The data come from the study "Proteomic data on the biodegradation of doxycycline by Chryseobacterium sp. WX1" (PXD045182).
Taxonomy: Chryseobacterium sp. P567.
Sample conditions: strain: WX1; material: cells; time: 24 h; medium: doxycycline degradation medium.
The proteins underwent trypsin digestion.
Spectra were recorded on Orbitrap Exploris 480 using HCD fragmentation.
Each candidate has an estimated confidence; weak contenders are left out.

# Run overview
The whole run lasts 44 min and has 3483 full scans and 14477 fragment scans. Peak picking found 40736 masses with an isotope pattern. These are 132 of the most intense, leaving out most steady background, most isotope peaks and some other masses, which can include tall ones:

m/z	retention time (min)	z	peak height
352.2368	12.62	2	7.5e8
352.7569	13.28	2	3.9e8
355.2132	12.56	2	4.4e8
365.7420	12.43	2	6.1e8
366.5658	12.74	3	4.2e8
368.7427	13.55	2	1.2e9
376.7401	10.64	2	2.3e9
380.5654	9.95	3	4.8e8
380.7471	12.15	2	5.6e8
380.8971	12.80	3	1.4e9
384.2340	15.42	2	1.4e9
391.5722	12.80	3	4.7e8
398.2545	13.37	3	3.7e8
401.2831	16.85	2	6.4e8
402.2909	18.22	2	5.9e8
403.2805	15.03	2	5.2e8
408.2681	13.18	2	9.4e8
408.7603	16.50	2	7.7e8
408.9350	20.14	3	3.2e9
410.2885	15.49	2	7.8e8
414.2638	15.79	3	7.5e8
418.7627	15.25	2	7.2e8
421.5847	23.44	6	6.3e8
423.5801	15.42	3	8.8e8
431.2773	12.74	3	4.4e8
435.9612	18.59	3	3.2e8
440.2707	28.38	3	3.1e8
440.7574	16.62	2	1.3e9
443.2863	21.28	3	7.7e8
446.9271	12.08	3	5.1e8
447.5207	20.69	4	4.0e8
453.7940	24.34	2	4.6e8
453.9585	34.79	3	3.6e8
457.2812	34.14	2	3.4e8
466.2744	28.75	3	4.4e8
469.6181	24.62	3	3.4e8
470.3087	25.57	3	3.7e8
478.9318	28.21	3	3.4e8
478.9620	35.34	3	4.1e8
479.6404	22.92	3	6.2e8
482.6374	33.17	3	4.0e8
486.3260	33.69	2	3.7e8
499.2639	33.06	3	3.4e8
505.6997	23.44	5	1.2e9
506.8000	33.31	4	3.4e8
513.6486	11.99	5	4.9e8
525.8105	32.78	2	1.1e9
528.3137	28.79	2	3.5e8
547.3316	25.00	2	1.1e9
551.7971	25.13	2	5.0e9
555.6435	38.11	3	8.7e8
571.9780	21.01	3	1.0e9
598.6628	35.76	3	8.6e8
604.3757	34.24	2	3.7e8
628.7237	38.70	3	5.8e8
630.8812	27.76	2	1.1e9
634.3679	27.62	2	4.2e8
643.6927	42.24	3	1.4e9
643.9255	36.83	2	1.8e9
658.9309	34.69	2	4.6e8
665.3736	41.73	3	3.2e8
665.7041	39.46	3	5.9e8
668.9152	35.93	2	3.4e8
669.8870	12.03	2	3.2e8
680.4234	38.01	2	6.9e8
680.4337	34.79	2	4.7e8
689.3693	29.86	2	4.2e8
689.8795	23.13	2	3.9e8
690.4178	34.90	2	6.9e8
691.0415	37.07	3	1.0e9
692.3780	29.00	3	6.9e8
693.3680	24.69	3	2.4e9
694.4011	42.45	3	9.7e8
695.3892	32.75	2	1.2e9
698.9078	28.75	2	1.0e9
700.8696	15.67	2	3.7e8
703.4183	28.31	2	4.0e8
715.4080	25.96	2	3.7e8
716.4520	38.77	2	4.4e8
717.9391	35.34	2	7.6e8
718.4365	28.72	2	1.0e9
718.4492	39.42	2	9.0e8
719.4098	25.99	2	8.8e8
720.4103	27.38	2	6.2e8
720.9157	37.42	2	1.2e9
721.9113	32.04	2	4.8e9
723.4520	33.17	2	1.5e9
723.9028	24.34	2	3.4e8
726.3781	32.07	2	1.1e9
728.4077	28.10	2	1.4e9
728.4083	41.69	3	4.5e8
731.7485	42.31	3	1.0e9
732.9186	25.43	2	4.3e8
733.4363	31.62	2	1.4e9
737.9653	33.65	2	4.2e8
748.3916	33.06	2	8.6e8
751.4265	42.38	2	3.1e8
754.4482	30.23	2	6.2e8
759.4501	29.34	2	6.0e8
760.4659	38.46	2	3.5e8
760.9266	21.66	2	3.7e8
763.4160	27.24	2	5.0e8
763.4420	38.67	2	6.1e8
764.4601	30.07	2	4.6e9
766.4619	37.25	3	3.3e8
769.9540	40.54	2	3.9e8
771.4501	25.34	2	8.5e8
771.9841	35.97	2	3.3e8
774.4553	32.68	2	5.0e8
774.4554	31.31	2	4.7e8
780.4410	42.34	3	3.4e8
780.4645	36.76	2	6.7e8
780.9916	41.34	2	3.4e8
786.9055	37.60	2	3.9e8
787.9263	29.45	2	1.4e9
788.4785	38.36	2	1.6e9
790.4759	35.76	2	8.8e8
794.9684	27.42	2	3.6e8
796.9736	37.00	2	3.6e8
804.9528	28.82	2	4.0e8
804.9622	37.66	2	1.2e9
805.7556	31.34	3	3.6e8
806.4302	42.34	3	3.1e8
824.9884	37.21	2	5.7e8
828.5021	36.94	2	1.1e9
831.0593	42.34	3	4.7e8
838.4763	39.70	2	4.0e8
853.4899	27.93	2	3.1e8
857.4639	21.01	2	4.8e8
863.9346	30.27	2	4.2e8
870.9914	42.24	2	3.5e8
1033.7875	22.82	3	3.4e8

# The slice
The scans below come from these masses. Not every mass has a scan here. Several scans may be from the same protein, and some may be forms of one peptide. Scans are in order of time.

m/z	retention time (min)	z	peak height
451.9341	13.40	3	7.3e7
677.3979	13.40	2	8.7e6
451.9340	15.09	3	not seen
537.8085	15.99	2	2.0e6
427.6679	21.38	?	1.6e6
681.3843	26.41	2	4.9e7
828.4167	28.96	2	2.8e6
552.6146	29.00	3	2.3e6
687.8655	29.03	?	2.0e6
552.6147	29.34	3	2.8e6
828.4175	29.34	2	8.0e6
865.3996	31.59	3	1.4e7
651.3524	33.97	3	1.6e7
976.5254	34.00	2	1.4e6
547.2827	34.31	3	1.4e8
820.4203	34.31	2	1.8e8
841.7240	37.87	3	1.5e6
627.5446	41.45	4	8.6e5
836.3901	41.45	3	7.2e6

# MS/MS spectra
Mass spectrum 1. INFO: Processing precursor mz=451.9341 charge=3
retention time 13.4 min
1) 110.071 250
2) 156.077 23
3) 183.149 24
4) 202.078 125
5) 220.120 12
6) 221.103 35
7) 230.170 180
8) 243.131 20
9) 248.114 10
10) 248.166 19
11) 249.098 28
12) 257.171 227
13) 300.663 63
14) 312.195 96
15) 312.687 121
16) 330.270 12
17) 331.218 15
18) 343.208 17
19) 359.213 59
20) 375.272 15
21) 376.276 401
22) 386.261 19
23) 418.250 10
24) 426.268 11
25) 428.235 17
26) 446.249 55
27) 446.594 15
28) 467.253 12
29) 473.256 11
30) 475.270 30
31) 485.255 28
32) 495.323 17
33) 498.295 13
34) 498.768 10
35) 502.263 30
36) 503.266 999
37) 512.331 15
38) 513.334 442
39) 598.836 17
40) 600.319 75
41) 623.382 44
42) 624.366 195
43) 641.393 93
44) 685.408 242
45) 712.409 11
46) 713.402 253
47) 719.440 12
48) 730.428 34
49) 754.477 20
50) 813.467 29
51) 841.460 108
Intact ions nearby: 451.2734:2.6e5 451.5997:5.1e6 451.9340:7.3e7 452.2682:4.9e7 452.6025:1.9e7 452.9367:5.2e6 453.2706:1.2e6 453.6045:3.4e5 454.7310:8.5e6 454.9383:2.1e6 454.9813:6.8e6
Explained peaks: y(1) +K[+229.1629] = 376.276 | y(2) +H = 513.334 | y(2)^2 = 257.171 | y(3) +Q = 641.393 | y(4) +I = 754.477 | y(5)^2 +P = 426.268 | y(7)^2 +SG = 498.295 | b(1) +[+229.1629]-E = 359.213 | b(2) +S = 446.249 | b(3) +G = 503.266 | b(4) +P = 600.319 | b(5) +I = 713.402 | b(6) +Q = 841.460 | y(2)-H2O = 495.323 | y(3)-H2O = 623.382 | y(3)-NH3 = 624.366 | y(3)-NH3^2 = 312.687 | b(2)-H2O = 428.235 | b(3)-H2O = 485.255 | a(1) = 331.218 | a(2) = 418.250 | a(3) = 475.270 | a(5) = 685.408 | a(6) = 813.467 | H immonium = 110.071 | cleaved tag = 230.170
Leading candidate: [+229.1629]-ESGPIQHK[+229.1629] - 0.99
Protein: DUF2807 domain-containing protein (EU348_13955, A0A411DPE8, Chryseobacterium indologenes)

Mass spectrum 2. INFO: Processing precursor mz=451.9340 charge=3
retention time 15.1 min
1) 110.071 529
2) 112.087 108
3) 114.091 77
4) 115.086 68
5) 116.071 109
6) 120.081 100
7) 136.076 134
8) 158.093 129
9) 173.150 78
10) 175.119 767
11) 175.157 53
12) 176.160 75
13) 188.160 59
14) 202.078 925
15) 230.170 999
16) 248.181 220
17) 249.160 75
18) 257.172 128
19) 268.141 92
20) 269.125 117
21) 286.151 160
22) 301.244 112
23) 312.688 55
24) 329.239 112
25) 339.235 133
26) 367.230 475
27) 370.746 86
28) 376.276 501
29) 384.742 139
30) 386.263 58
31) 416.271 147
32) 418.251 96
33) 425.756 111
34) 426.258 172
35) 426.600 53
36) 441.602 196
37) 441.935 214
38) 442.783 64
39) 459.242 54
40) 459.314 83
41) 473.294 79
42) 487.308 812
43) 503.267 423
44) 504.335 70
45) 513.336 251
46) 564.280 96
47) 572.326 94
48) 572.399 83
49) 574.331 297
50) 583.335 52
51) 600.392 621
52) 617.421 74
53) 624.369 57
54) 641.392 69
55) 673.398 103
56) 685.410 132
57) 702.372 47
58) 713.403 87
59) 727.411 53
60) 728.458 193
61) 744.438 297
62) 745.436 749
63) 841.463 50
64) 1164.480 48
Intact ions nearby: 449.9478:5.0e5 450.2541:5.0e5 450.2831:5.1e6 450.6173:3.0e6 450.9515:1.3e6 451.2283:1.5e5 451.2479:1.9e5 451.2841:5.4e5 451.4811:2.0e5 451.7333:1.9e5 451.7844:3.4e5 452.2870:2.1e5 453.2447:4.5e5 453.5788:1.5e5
Same precursor as scan 1, but 2 min later. Shared peaks include that scan's b(3), b(5), b(6), y(1), y(2), y(2)^2 and y(3).
Explained peaks: y(1) +K[+229.1629] = 376.276 | y(2) +H = 513.336 | y(2)^2 = 257.172 | y(3) +Q = 641.392 | b(3) +[+229.1629]-ESG = 503.267 | b(5) +PI = 713.403 | b(6) +Q = 841.463 | y(3)-NH3 = 624.369 | y(3)-NH3^2 = 312.688 | a(2) = 418.251 | a(5) = 685.410 | H immonium = 110.071 | cleaved tag = 230.170
Leading candidate: [+229.1629]-ESGPIQHK[+229.1629] - 0.90
Protein: DUF2807 domain-containing protein (EU348_13955, A0A411DPE8, Chryseobacterium indologenes)

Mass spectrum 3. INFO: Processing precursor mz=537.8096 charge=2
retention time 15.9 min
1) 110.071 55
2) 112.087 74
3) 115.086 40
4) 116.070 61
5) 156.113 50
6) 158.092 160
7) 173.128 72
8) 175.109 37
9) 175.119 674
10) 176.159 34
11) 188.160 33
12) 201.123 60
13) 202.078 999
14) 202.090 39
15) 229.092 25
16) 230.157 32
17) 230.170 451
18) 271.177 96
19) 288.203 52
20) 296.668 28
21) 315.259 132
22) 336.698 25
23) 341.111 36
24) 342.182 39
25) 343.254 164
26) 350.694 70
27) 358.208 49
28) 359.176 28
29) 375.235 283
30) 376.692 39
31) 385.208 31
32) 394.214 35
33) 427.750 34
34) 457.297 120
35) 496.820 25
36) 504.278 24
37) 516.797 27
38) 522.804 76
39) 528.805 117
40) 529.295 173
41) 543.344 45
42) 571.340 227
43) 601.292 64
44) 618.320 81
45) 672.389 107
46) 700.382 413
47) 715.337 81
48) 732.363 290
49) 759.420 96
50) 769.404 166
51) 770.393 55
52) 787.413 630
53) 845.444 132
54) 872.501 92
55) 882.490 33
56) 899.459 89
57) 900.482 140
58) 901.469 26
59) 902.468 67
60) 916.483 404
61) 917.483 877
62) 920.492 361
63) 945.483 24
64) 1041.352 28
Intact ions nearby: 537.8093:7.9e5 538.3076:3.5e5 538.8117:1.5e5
Explained peaks: y(1) +R = 175.119 | y(2) +I = 288.203 | y(3) +S = 375.235 | y(4) +E = 504.278 | y(5) +N = 618.320 | y(6) +N = 732.363 | b(1) +[+229.1629]-I = 343.254 | b(2) +N = 457.297 | b(3) +N = 571.340 | b(4) +E = 700.382 | b(5) +S = 787.413 | y(1)-NH3 = 158.092 | y(2)-NH3 = 271.177 | y(3)-NH3 = 358.208 | y(5)-NH3 = 601.292 | y(6)-NH3 = 715.337 | b(5)-H2O = 769.404 | b(5)-NH3 = 770.393 | b(6)-H2O = 882.490 | a(1) = 315.259 | a(3) = 543.344 | a(4) = 672.389 | a(5) = 759.420 | precursor-H2O^2 = 528.805 | precursor-NH3^2 = 529.295 | int. SI-CO = 173.128 | int. SI = 201.123 | int. NN = 229.092 | R-NH3 immonium = 112.087 | cleaved tag = 230.170
Leading candidate: [+229.1629]-INNESIR - 0.99
Protein: UDP-N-acetylmuramoylalanine--D-glutamate ligase (murD, A0A411DSA5, Chryseobacterium indologenes)

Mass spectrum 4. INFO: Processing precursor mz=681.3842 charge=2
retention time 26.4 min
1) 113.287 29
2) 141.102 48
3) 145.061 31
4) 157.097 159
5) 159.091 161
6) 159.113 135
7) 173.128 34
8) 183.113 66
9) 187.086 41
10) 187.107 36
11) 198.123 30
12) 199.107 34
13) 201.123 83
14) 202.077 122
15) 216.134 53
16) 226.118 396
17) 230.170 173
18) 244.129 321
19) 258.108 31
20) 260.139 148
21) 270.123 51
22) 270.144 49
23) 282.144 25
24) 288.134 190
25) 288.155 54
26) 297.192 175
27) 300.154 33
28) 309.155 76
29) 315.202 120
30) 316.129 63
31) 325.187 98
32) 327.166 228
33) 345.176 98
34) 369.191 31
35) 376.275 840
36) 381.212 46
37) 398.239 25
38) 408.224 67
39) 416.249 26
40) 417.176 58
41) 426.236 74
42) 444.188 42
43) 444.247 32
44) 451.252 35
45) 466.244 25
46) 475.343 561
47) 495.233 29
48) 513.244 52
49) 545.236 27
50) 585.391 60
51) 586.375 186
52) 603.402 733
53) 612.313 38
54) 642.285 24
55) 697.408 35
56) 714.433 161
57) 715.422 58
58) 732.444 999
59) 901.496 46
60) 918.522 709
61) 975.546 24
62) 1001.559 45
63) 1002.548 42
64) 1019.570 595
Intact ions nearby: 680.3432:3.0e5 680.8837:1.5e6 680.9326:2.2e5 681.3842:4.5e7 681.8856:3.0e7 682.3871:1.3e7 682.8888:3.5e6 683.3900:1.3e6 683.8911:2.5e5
Explained peaks: y(1) +K[+229.1629] = 376.275 | y(2) +V = 475.343 | y(3) +Q = 603.402 | y(4) +E = 732.444 | y(5) +W = 918.522 | y(6) +T = 1019.570 | b(2) +VG = 157.097 | b(3) +S = 244.129 | b(5) +VT = 444.247 | y(3)-H2O = 585.391 | y(3)-NH3 = 586.375 | y(4)-H2O = 714.433 | y(4)-NH3 = 715.422 | y(5)-NH3 = 901.496 | y(5)-NH3^2 = 451.252 | y(6)-H2O = 1001.559 | y(6)-NH3 = 1002.548 | b(3)-H2O = 226.118 | b(4)-H2O = 325.187 | b(5)-H2O = 426.236 | b(6)-H2O = 612.313 | a(3) = 216.134 | a(5) = 416.249 | int. GS = 145.061 | int. SV-CO = 159.113 | int. VT-CO = 173.128 | int. VT-H2O = 183.113 | int. SV = 187.107 | int. VT = 201.123 | int. EQ = 258.108 | int. TW-CO = 260.139 | int. TW-H2O = 270.123 | int. SVT-H2O = 270.144 | int. TW = 288.134 | int. SVT = 288.155 | int. WE = 316.129 | int. GSVT = 345.176 | int. TWE = 417.176 | int. WEQ = 444.188 | int. TWEQ = 545.236 | W immonium = 159.091 | cleaved tag = 230.170
Leading candidate: VGSVTWEQVK[+229.1629] - 0.99
Protein: Large ribosomal subunit protein uL11 (rplK, A0A411DI42, Chryseobacterium indologenes)

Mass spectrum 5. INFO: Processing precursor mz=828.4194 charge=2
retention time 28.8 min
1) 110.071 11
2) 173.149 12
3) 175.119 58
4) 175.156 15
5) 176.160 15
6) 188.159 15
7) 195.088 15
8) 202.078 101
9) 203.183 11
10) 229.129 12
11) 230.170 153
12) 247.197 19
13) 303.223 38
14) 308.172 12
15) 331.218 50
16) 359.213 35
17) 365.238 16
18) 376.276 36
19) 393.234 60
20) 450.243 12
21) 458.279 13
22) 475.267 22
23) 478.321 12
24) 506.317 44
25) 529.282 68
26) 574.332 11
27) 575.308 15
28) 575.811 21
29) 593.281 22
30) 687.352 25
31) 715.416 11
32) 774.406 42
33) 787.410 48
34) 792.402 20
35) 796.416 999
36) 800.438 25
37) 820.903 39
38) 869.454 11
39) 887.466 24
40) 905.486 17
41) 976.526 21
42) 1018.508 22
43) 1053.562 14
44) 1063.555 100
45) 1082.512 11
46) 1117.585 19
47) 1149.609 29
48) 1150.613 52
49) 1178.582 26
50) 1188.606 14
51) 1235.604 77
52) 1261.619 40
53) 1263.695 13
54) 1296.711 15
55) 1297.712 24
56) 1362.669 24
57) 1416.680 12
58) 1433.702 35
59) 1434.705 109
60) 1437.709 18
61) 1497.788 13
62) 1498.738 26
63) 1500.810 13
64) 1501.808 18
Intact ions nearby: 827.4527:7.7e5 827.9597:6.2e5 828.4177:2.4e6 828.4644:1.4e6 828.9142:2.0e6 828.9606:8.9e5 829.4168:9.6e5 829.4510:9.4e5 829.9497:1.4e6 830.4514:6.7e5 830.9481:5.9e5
Explained peaks: y(1) +R = 175.119 | y(5) = 475.267 | y(6) +V = 574.332 | y(8) +SM = 792.402 | y(9) +L = 905.486 | y(10) +A = 976.526 | y(11) +S = 1063.555 | y(12) +D = 1178.582 | b(1) +[+229.1629]-T = 331.218 | b(3) +M[+15.9949]D = 593.281 | b(8) = 1082.512 | y(2)-NH3 = 229.129 | y(13)-CH4SO = 1261.619 | b(3)-CH4SO = 529.282 | b(5)-CH4SO = 687.352 | b(6)-CH4SO = 800.438 | b(7)-CH4SO = 887.466 | b(8)-CH4SO = 1018.508 | b(10)-CH4SO = 1188.606 | a(1) = 303.223 | precursor-CH4SO^2 = 796.416 | cleaved tag = 230.170
Leading candidate: [+229.1629]-TM[+15.9949]DSALSMVAGTAR - 0.99
Protein: Large ribosomal subunit protein uL11 (rplK, A0A411DI42, Chryseobacterium indologenes)

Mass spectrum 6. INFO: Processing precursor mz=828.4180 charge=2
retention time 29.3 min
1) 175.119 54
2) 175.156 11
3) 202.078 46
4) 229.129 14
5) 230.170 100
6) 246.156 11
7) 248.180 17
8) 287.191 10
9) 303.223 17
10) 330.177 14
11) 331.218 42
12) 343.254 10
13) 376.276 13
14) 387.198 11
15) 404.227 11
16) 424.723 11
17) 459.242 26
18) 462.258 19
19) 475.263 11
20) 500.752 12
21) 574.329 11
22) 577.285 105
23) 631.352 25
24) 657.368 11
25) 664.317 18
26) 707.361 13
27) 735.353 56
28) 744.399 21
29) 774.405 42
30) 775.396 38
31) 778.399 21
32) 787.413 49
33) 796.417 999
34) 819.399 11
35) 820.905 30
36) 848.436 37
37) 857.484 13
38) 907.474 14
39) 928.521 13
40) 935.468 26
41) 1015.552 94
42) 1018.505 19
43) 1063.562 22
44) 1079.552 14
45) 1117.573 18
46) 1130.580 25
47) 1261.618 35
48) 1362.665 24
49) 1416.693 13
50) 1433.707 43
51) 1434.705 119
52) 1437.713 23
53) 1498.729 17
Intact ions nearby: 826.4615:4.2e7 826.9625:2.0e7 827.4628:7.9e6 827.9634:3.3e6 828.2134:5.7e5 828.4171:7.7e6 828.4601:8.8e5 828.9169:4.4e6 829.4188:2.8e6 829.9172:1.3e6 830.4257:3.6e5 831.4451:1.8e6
Same precursor as scan 5. A modification may sit on another residue here, which would move the fragments between the two sites. Shared peaks include scan 5's b(1), y(1), y(5) and y(6).
Explained peaks: y(1) +R = 175.119 | y(2) +A = 246.156 | y(4) +GT = 404.227 | y(5) +A = 475.263 | y(6) +V = 574.329 | y(11) = 1079.552 | b(1) +[+229.1629]-T = 331.218 | b(2) +M = 462.258 | b(3) +D = 577.285 | b(4) +S = 664.317 | b(5) +A = 735.353 | b(6) +L = 848.436 | b(7) +S = 935.468 | y(2)-NH3 = 229.129 | y(3)-NH3 = 330.177 | y(4)-NH3 = 387.198 | y(7)-CH4SO = 657.368 | y(8)-CH4SO = 744.399 | y(9)-CH4SO = 857.484 | y(10)-CH4SO = 928.521 | y(11)-CH4SO = 1015.552 | y(12)-CH4SO = 1130.580 | y(13)-CH4SO = 1261.618 | b(8)-CH4SO = 1018.505 | b(9)-CH4SO = 1117.573 | a(1) = 303.223 | a(5) = 707.361 | a(7) = 907.474 | precursor-CH4SO^2 = 796.417 | cleaved tag = 230.170
Leading candidate: [+229.1629]-TMDSALSM[+15.9949]VAGTAR - 0.99
Protein: Large ribosomal subunit protein uL11 (rplK, A0A411DI42, Chryseobacterium indologenes)

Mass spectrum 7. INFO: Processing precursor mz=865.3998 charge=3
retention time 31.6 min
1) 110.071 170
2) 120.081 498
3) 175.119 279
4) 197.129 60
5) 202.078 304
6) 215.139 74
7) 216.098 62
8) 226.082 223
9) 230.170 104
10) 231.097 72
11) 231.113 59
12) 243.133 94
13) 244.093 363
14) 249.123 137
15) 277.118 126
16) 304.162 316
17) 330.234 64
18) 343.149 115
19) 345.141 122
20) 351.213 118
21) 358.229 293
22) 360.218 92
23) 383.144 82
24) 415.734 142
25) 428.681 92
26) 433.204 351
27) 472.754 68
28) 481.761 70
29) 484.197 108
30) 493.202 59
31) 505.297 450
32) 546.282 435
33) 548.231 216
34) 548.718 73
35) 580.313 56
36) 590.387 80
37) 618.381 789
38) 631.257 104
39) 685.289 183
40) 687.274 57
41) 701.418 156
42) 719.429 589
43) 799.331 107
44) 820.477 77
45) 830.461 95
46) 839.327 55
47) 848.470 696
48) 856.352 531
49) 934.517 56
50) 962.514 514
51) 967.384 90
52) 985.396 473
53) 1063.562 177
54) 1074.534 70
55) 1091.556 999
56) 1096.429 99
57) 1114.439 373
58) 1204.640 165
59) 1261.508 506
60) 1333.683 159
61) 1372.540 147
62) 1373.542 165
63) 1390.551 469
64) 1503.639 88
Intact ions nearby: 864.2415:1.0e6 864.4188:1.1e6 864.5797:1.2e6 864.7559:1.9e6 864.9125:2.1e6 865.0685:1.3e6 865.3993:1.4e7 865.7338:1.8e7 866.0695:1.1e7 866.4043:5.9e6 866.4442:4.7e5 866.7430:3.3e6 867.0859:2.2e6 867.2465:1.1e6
Explained peaks: y(1) +R = 175.119 | y(2) +E = 304.162 | y(3) +E = 433.204 | y(4) +D = 548.231 | y(5) +H = 685.289 | y(5)^2 = 343.149 | y(6) +N = 799.331 | y(7) +G = 856.352 | y(7)^2 = 428.681 | y(8) +E = 985.396 | y(8)^2 = 493.202 | y(9) +E = 1114.439 | y(10) +F = 1261.508 | y(10)^2 = 631.257 | y(11) +E = 1390.551 | y(12) +I = 1503.639 | b(1) +[+229.1629]-Q = 358.229 | b(2) +F = 505.297 | b(3) +L = 618.381 | b(4) +T = 719.429 | b(5) +E = 848.470 | b(6) +N = 962.514 | b(7) +E = 1091.556 | b(8) +I = 1204.640 | b(9) +E = 1333.683 | y(7)-NH3 = 839.327 | y(8)-H2O = 967.384 | y(8)-H2O^2 = 484.197 | y(9)-H2O = 1096.429 | y(9)-H2O^2 = 548.718 | y(11)-H2O = 1372.540 | b(4)-H2O = 701.418 | b(5)-H2O = 830.461 | b(7)-NH3 = 1074.534 | a(1) = 330.234 | a(3) = 590.387 | a(5) = 820.477 | a(6) = 934.517 | a(7) = 1063.562 | int. LT-H2O = 197.129 | int. LT = 215.139 | int. EN-CO = 216.098 | int. EN-H2O = 226.082 | int. TE = 231.097 | int. EI = 243.133 | int. EN = 244.093 | int. EF-CO = 249.123 | int. EF = 277.118 | int. TEN = 345.141 | H immonium = 110.071 | F immonium = 120.081 | cleaved tag = 230.170 | y(11)-H2O isotope = 1373.542
Leading candidate: [+229.1629]-QFLTENEIEFEEGNHDEER - 0.99
Protein: UDP-N-acetylmuramoylalanine--D-glutamate ligase (murD, A0A411DSA5, Chryseobacterium indologenes)

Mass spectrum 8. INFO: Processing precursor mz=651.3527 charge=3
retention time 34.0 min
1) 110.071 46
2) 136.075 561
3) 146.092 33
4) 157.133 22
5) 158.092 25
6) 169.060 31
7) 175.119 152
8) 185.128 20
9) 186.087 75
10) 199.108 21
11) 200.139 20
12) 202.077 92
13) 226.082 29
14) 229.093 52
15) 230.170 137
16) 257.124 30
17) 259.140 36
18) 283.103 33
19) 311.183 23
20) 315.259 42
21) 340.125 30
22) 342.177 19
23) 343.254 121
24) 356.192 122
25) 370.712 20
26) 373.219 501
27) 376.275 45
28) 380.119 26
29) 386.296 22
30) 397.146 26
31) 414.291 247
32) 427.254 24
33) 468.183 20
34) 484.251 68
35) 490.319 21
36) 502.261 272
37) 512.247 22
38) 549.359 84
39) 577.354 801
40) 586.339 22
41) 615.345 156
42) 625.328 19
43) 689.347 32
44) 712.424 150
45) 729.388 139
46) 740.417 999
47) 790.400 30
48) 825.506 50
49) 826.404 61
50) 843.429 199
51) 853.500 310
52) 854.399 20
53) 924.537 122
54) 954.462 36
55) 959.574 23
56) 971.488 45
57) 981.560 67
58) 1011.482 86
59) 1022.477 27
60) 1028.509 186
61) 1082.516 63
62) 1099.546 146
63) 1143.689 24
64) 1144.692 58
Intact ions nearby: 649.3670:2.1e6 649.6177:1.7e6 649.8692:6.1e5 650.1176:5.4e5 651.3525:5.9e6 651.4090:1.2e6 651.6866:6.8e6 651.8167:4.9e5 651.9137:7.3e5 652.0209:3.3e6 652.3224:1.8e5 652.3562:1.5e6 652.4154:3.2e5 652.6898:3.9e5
Explained peaks: y(1) +R = 175.119 | y(3) +PT = 373.219 | y(4) +E = 502.261 | y(5) +I = 615.345 | y(6) +N = 729.388 | y(7) +N = 843.429 | y(8) +Q = 971.488 | y(9) +G = 1028.509 | y(10) +A = 1099.546 | b(1) +[+229.1629]-L = 343.254 | b(2) +A = 414.291 | b(3) +Y = 577.354 | b(4) +Y = 740.417 | b(5) +I = 853.500 | b(6) +A = 924.537 | b(7) +G = 981.560 | y(1)-NH3 = 158.092 | y(2)-NH3 = 259.140 | y(3)-NH3 = 356.192 | y(4)-H2O = 484.251 | y(7)-NH3 = 826.404 | y(8)-NH3 = 954.462 | y(9)-NH3 = 1011.482 | y(10)-NH3 = 1082.516 | a(1) = 315.259 | a(2) = 386.296 | a(3) = 549.359 | a(4) = 712.424 | a(5) = 825.506 | int. IA-CO = 157.133 | int. IA = 185.128 | int. GQ = 186.087 | int. PT = 199.108 | int. NN = 229.093 | int. AGQ = 257.124 | int. NNI = 342.177 | Y immonium = 136.075 | cleaved tag = 230.170
Leading candidate: [+229.1629]-LAYYIAGQNNIEPTR - 0.99
Protein: TonB-dependent receptor (EU348_11260, A0A411DN59, Chryseobacterium indologenes)

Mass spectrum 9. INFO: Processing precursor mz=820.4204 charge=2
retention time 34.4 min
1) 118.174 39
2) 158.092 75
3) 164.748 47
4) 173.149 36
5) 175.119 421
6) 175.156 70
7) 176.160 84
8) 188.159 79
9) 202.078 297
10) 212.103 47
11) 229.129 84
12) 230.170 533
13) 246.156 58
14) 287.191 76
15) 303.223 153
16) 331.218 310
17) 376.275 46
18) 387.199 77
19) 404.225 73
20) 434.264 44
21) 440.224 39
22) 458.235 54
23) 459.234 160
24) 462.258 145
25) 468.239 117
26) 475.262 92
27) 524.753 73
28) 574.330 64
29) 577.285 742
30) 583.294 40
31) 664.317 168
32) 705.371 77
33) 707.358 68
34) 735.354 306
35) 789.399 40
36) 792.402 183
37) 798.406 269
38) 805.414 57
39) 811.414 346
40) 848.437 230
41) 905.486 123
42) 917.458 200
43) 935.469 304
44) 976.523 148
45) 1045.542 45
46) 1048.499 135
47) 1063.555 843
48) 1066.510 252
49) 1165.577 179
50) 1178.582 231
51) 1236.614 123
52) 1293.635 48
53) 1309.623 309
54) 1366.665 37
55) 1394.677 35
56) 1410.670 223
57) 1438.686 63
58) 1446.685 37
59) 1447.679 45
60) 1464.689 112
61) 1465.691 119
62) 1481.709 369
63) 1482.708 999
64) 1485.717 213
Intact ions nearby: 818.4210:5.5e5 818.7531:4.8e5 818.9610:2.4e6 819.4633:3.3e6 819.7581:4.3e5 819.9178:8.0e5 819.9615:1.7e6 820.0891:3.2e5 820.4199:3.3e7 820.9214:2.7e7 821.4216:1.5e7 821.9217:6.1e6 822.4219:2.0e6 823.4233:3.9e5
Relative to scan 6, this peptide measures about 16.00 Da lighter. Shared peaks include scan 6's b(5), b(6), b(7), y(1), y(2), y(4), y(5) and y(6). Shifted by that mass: scan 6's y(11) to 1063.555.
Explained peaks: y(1) +R = 175.119 | y(2) +A = 246.156 | y(4) +GT = 404.225 | y(5) +A = 475.262 | y(6) +V = 574.330 | y(7) +M = 705.371 | y(8) +S = 792.402 | y(9) +L = 905.486 | y(10) +A = 976.523 | y(11) +S = 1063.555 | y(12) +D = 1178.582 | y(13) +M = 1309.623 | b(1) +[+229.1629]-T = 331.218 | b(2) +M = 462.258 | b(3) +D = 577.285 | b(4) +S = 664.317 | b(5) +A = 735.354 | b(6) +L = 848.437 | b(7) +S = 935.469 | b(8) +M = 1066.510 | b(9) +V = 1165.577 | b(10) +A = 1236.614 | b(11) +G = 1293.635 | b(12) +T = 1394.677 | y(1)-NH3 = 158.092 | y(2)-NH3 = 229.129 | y(4)-NH3 = 387.199 | y(5)-NH3 = 458.235 | y(11)-H2O = 1045.542 | b(7)-H2O = 917.458 | b(8)-H2O = 1048.499 | a(1) = 303.223 | a(2) = 434.264 | a(5) = 707.358 | precursor-H2O^2 = 811.414 | cleaved tag = 230.170
Leading candidate: [+229.1629]-TMDSALSMVAGTAR - 0.99
Protein: Large ribosomal subunit protein uL11 (rplK, A0A411DI42, Chryseobacterium indologenes)

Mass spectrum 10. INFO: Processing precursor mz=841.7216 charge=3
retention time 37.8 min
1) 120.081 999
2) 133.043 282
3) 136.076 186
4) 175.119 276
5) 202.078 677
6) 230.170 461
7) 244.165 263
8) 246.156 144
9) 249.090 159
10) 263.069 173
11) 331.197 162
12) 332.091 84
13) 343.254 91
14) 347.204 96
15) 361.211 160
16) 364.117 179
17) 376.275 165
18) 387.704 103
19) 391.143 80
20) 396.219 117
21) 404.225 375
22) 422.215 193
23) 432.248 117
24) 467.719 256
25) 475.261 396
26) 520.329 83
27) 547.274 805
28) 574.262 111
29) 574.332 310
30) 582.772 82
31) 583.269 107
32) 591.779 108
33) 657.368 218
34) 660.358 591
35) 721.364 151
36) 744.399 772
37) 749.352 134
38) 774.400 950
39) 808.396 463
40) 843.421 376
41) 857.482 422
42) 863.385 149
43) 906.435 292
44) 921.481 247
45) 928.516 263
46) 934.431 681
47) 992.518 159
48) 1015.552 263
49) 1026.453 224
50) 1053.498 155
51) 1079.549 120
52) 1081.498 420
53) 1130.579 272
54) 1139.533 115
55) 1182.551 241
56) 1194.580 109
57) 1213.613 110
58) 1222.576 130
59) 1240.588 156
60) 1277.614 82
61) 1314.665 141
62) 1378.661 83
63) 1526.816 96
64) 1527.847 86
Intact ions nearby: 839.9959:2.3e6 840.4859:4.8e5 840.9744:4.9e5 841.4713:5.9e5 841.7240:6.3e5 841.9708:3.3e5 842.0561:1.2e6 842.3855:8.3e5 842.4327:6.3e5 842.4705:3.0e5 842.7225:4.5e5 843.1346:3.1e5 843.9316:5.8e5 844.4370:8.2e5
Against scan 5, the neutral mass is about 867.32 Da heavier. The peaks in common include that scan's y(1), y(5) and y(6).
Explained peaks: y(1) +R = 175.119 | y(2) +A = 246.156 | y(3) +T = 347.204 | y(4) +G = 404.225 | y(5) +A = 475.261 | y(6) +V = 574.332 | y(7) +M[+15.9949] = 721.364 | y(8) +S = 808.396 | y(9) +L = 921.481 | y(10) +A = 992.518 | y(11) +S = 1079.549 | y(12) +D = 1194.580 | b(1) +[+229.1629]-M = 361.211 | b(2) +A = 432.248 | b(3) +D = 547.274 | b(4) +L = 660.358 | b(5) +N = 774.400 | b(6) +C[+57.0215] = 934.431 | b(7) +F = 1081.498 | b(8) +T = 1182.551 | y(7)-CH4SO = 657.368 | y(8)-CH4SO = 744.399 | y(9)-CH4SO = 857.482 | y(10)-CH4SO = 928.516 | y(11)-CH4SO = 1015.552 | y(12)-CH4SO = 1130.579 | y(13)-CH4SO = 1277.614 | y(14)-CH4SO = 1378.661 | a(6) = 906.435 | a(7) = 1053.498 | int. TM[+15.9949] = 249.090 | int. M[+15.9949]D = 263.069 | int. TM[+15.9949]D = 364.117 | F immonium = 120.081 | C(cam) immonium = 133.043 | cleaved tag = 230.170
Leading candidate: [+229.1629]-MADLNC[+57.0215]FTM[+15.9949]DSALSM[+15.9949]VAGTAR - 0.99
Protein: Large ribosomal subunit protein uL11 (rplK, A0A411DI42, Chryseobacterium indologenes)

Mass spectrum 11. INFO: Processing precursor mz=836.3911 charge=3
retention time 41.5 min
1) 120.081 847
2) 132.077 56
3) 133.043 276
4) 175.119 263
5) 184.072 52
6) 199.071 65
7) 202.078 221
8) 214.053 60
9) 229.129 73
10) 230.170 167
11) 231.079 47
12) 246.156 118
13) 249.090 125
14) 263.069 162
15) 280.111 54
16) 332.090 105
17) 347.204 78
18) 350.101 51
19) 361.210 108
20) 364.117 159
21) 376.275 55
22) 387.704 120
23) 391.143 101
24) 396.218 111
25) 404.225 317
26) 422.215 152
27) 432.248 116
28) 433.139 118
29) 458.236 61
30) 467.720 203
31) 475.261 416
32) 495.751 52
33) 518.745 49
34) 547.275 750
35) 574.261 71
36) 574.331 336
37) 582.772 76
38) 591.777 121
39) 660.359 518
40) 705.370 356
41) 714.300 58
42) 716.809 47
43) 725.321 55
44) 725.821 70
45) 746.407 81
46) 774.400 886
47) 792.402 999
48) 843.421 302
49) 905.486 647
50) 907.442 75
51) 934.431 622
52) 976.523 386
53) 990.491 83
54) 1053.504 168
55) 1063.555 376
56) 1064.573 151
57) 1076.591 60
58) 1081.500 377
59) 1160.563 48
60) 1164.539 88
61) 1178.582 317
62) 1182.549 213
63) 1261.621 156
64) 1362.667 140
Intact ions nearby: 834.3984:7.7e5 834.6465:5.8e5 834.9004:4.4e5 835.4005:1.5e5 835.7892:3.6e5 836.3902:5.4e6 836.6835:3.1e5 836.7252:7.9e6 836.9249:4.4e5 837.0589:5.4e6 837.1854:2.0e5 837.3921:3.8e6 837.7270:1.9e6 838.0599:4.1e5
Compared with scan 10, the neutral mass is about 15.99 Da lighter. Recurring here: that scan's b(7), b(8), y(1), y(2), y(3), y(4), y(5) and y(6). Shifted by that mass: that scan's y(7) to 705.370, y(8) to 792.402, y(9) to 905.486, y(10) to 976.523, y(11) to 1063.555.
Explained peaks: y(1) +R = 175.119 | y(2) +A = 246.156 | y(3) +T = 347.204 | y(4) +G = 404.225 | y(5) +A = 475.261 | y(6) +V = 574.331 | y(7) +M = 705.370 | y(8) +S = 792.402 | y(9) +L = 905.486 | y(10) +A = 976.523 | y(11) +S = 1063.555 | y(12) +D = 1178.582 | b(1) +[+229.1629]-M = 361.210 | b(2) +A = 432.248 | b(3) +D = 547.275 | b(4) +L = 660.359 | b(5) +N = 774.400 | b(6) +C[+57.0215] = 934.431 | b(7) +F = 1081.500 | b(8) +T = 1182.549 | y(2)-NH3 = 229.129 | y(5)-NH3 = 458.236 | y(12)-H2O = 1160.563 | y(13)-CH4SO = 1261.621 | y(14)-CH4SO = 1362.667 | b(8)-H2O = 1164.539 | a(5) = 746.407 | a(7) = 1053.504 | int. TM[+15.9949]-H2O = 231.079 | int. TM[+15.9949] = 249.090 | int. M[+15.9949]D = 263.069 | int. M[+15.9949]DS-H2O = 332.090 | int. M[+15.9949]DS = 350.101 | int. TM[+15.9949]D = 364.117 | F immonium = 120.081 | C(cam) immonium = 133.043 | cleaved tag = 230.170
Leading candidate: [+229.1629]-MADLNC[+57.0215]FTM[+15.9949]DSALSMVAGTAR - 0.99
Protein: Large ribosomal subunit protein uL11 (rplK, A0A411DI42, Chryseobacterium indologenes)

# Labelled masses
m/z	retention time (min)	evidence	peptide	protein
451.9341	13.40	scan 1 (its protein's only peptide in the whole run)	[+229.1629]-ESGPIQHK[+229.1629]	DUF2807 domain-containing protein (A0A411DPE8) (rests on one peptide)
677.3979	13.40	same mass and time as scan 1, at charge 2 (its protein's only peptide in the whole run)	[+229.1629]-ESGPIQHK[+229.1629]	DUF2807 domain-containing protein (A0A411DPE8) (rests on one peptide)
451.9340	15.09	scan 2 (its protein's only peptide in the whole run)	[+229.1629]-ESGPIQHK[+229.1629]	DUF2807 domain-containing protein (A0A411DPE8) (rests on one peptide)
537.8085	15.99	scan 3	[+229.1629]-INNESIR	murD
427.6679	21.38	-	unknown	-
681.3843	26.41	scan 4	VGSVTWEQVK[+229.1629]	rplK
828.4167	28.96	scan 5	[+229.1629]-TM[+15.9949]DSALSMVAGTAR	rplK
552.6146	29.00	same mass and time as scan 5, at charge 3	[+229.1629]-TM[+15.9949]DSALSMVAGTAR	rplK
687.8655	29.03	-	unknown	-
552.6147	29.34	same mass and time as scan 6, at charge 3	[+229.1629]-TMDSALSM[+15.9949]VAGTAR	rplK
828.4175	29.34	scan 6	[+229.1629]-TMDSALSM[+15.9949]VAGTAR	rplK
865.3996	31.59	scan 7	[+229.1629]-QFLTENEIEFEEGNHDEER	murD
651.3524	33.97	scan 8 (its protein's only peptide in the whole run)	[+229.1629]-LAYYIAGQNNIEPTR	TonB-dependent receptor (A0A411DN59) (rests on one peptide)
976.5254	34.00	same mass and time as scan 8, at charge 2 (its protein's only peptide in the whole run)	[+229.1629]-LAYYIAGQNNIEPTR	TonB-dependent receptor (A0A411DN59) (rests on one peptide)
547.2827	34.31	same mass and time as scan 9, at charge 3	[+229.1629]-TMDSALSMVAGTAR	rplK
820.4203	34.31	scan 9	[+229.1629]-TMDSALSMVAGTAR	rplK
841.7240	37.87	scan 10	[+229.1629]-MADLNC[+57.0215]FTM[+15.9949]DSALSM[+15.9949]VAGTAR	rplK
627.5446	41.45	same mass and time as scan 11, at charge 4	[+229.1629]-MADLNC[+57.0215]FTM[+15.9949]DSALSMVAGTAR	rplK
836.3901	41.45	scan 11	[+229.1629]-MADLNC[+57.0215]FTM[+15.9949]DSALSMVAGTAR	rplK

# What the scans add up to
- Scans 3 and 7: 2 peptides of UDP-N-acetylmuramoylalanine--D-glutamate ligase (murD, A0A411DSA5, Chryseobacterium indologenes). These scans cover residues 40-58 and 289-295 of its 445 residues.
- Scans 4, 5, 6, 9, 10 and 11: 3 peptides of Large ribosomal subunit protein uL11 (rplK, A0A411DI42, Chryseobacterium indologenes). These scans cover residues 97-106 and 113-133 of its 147 residues.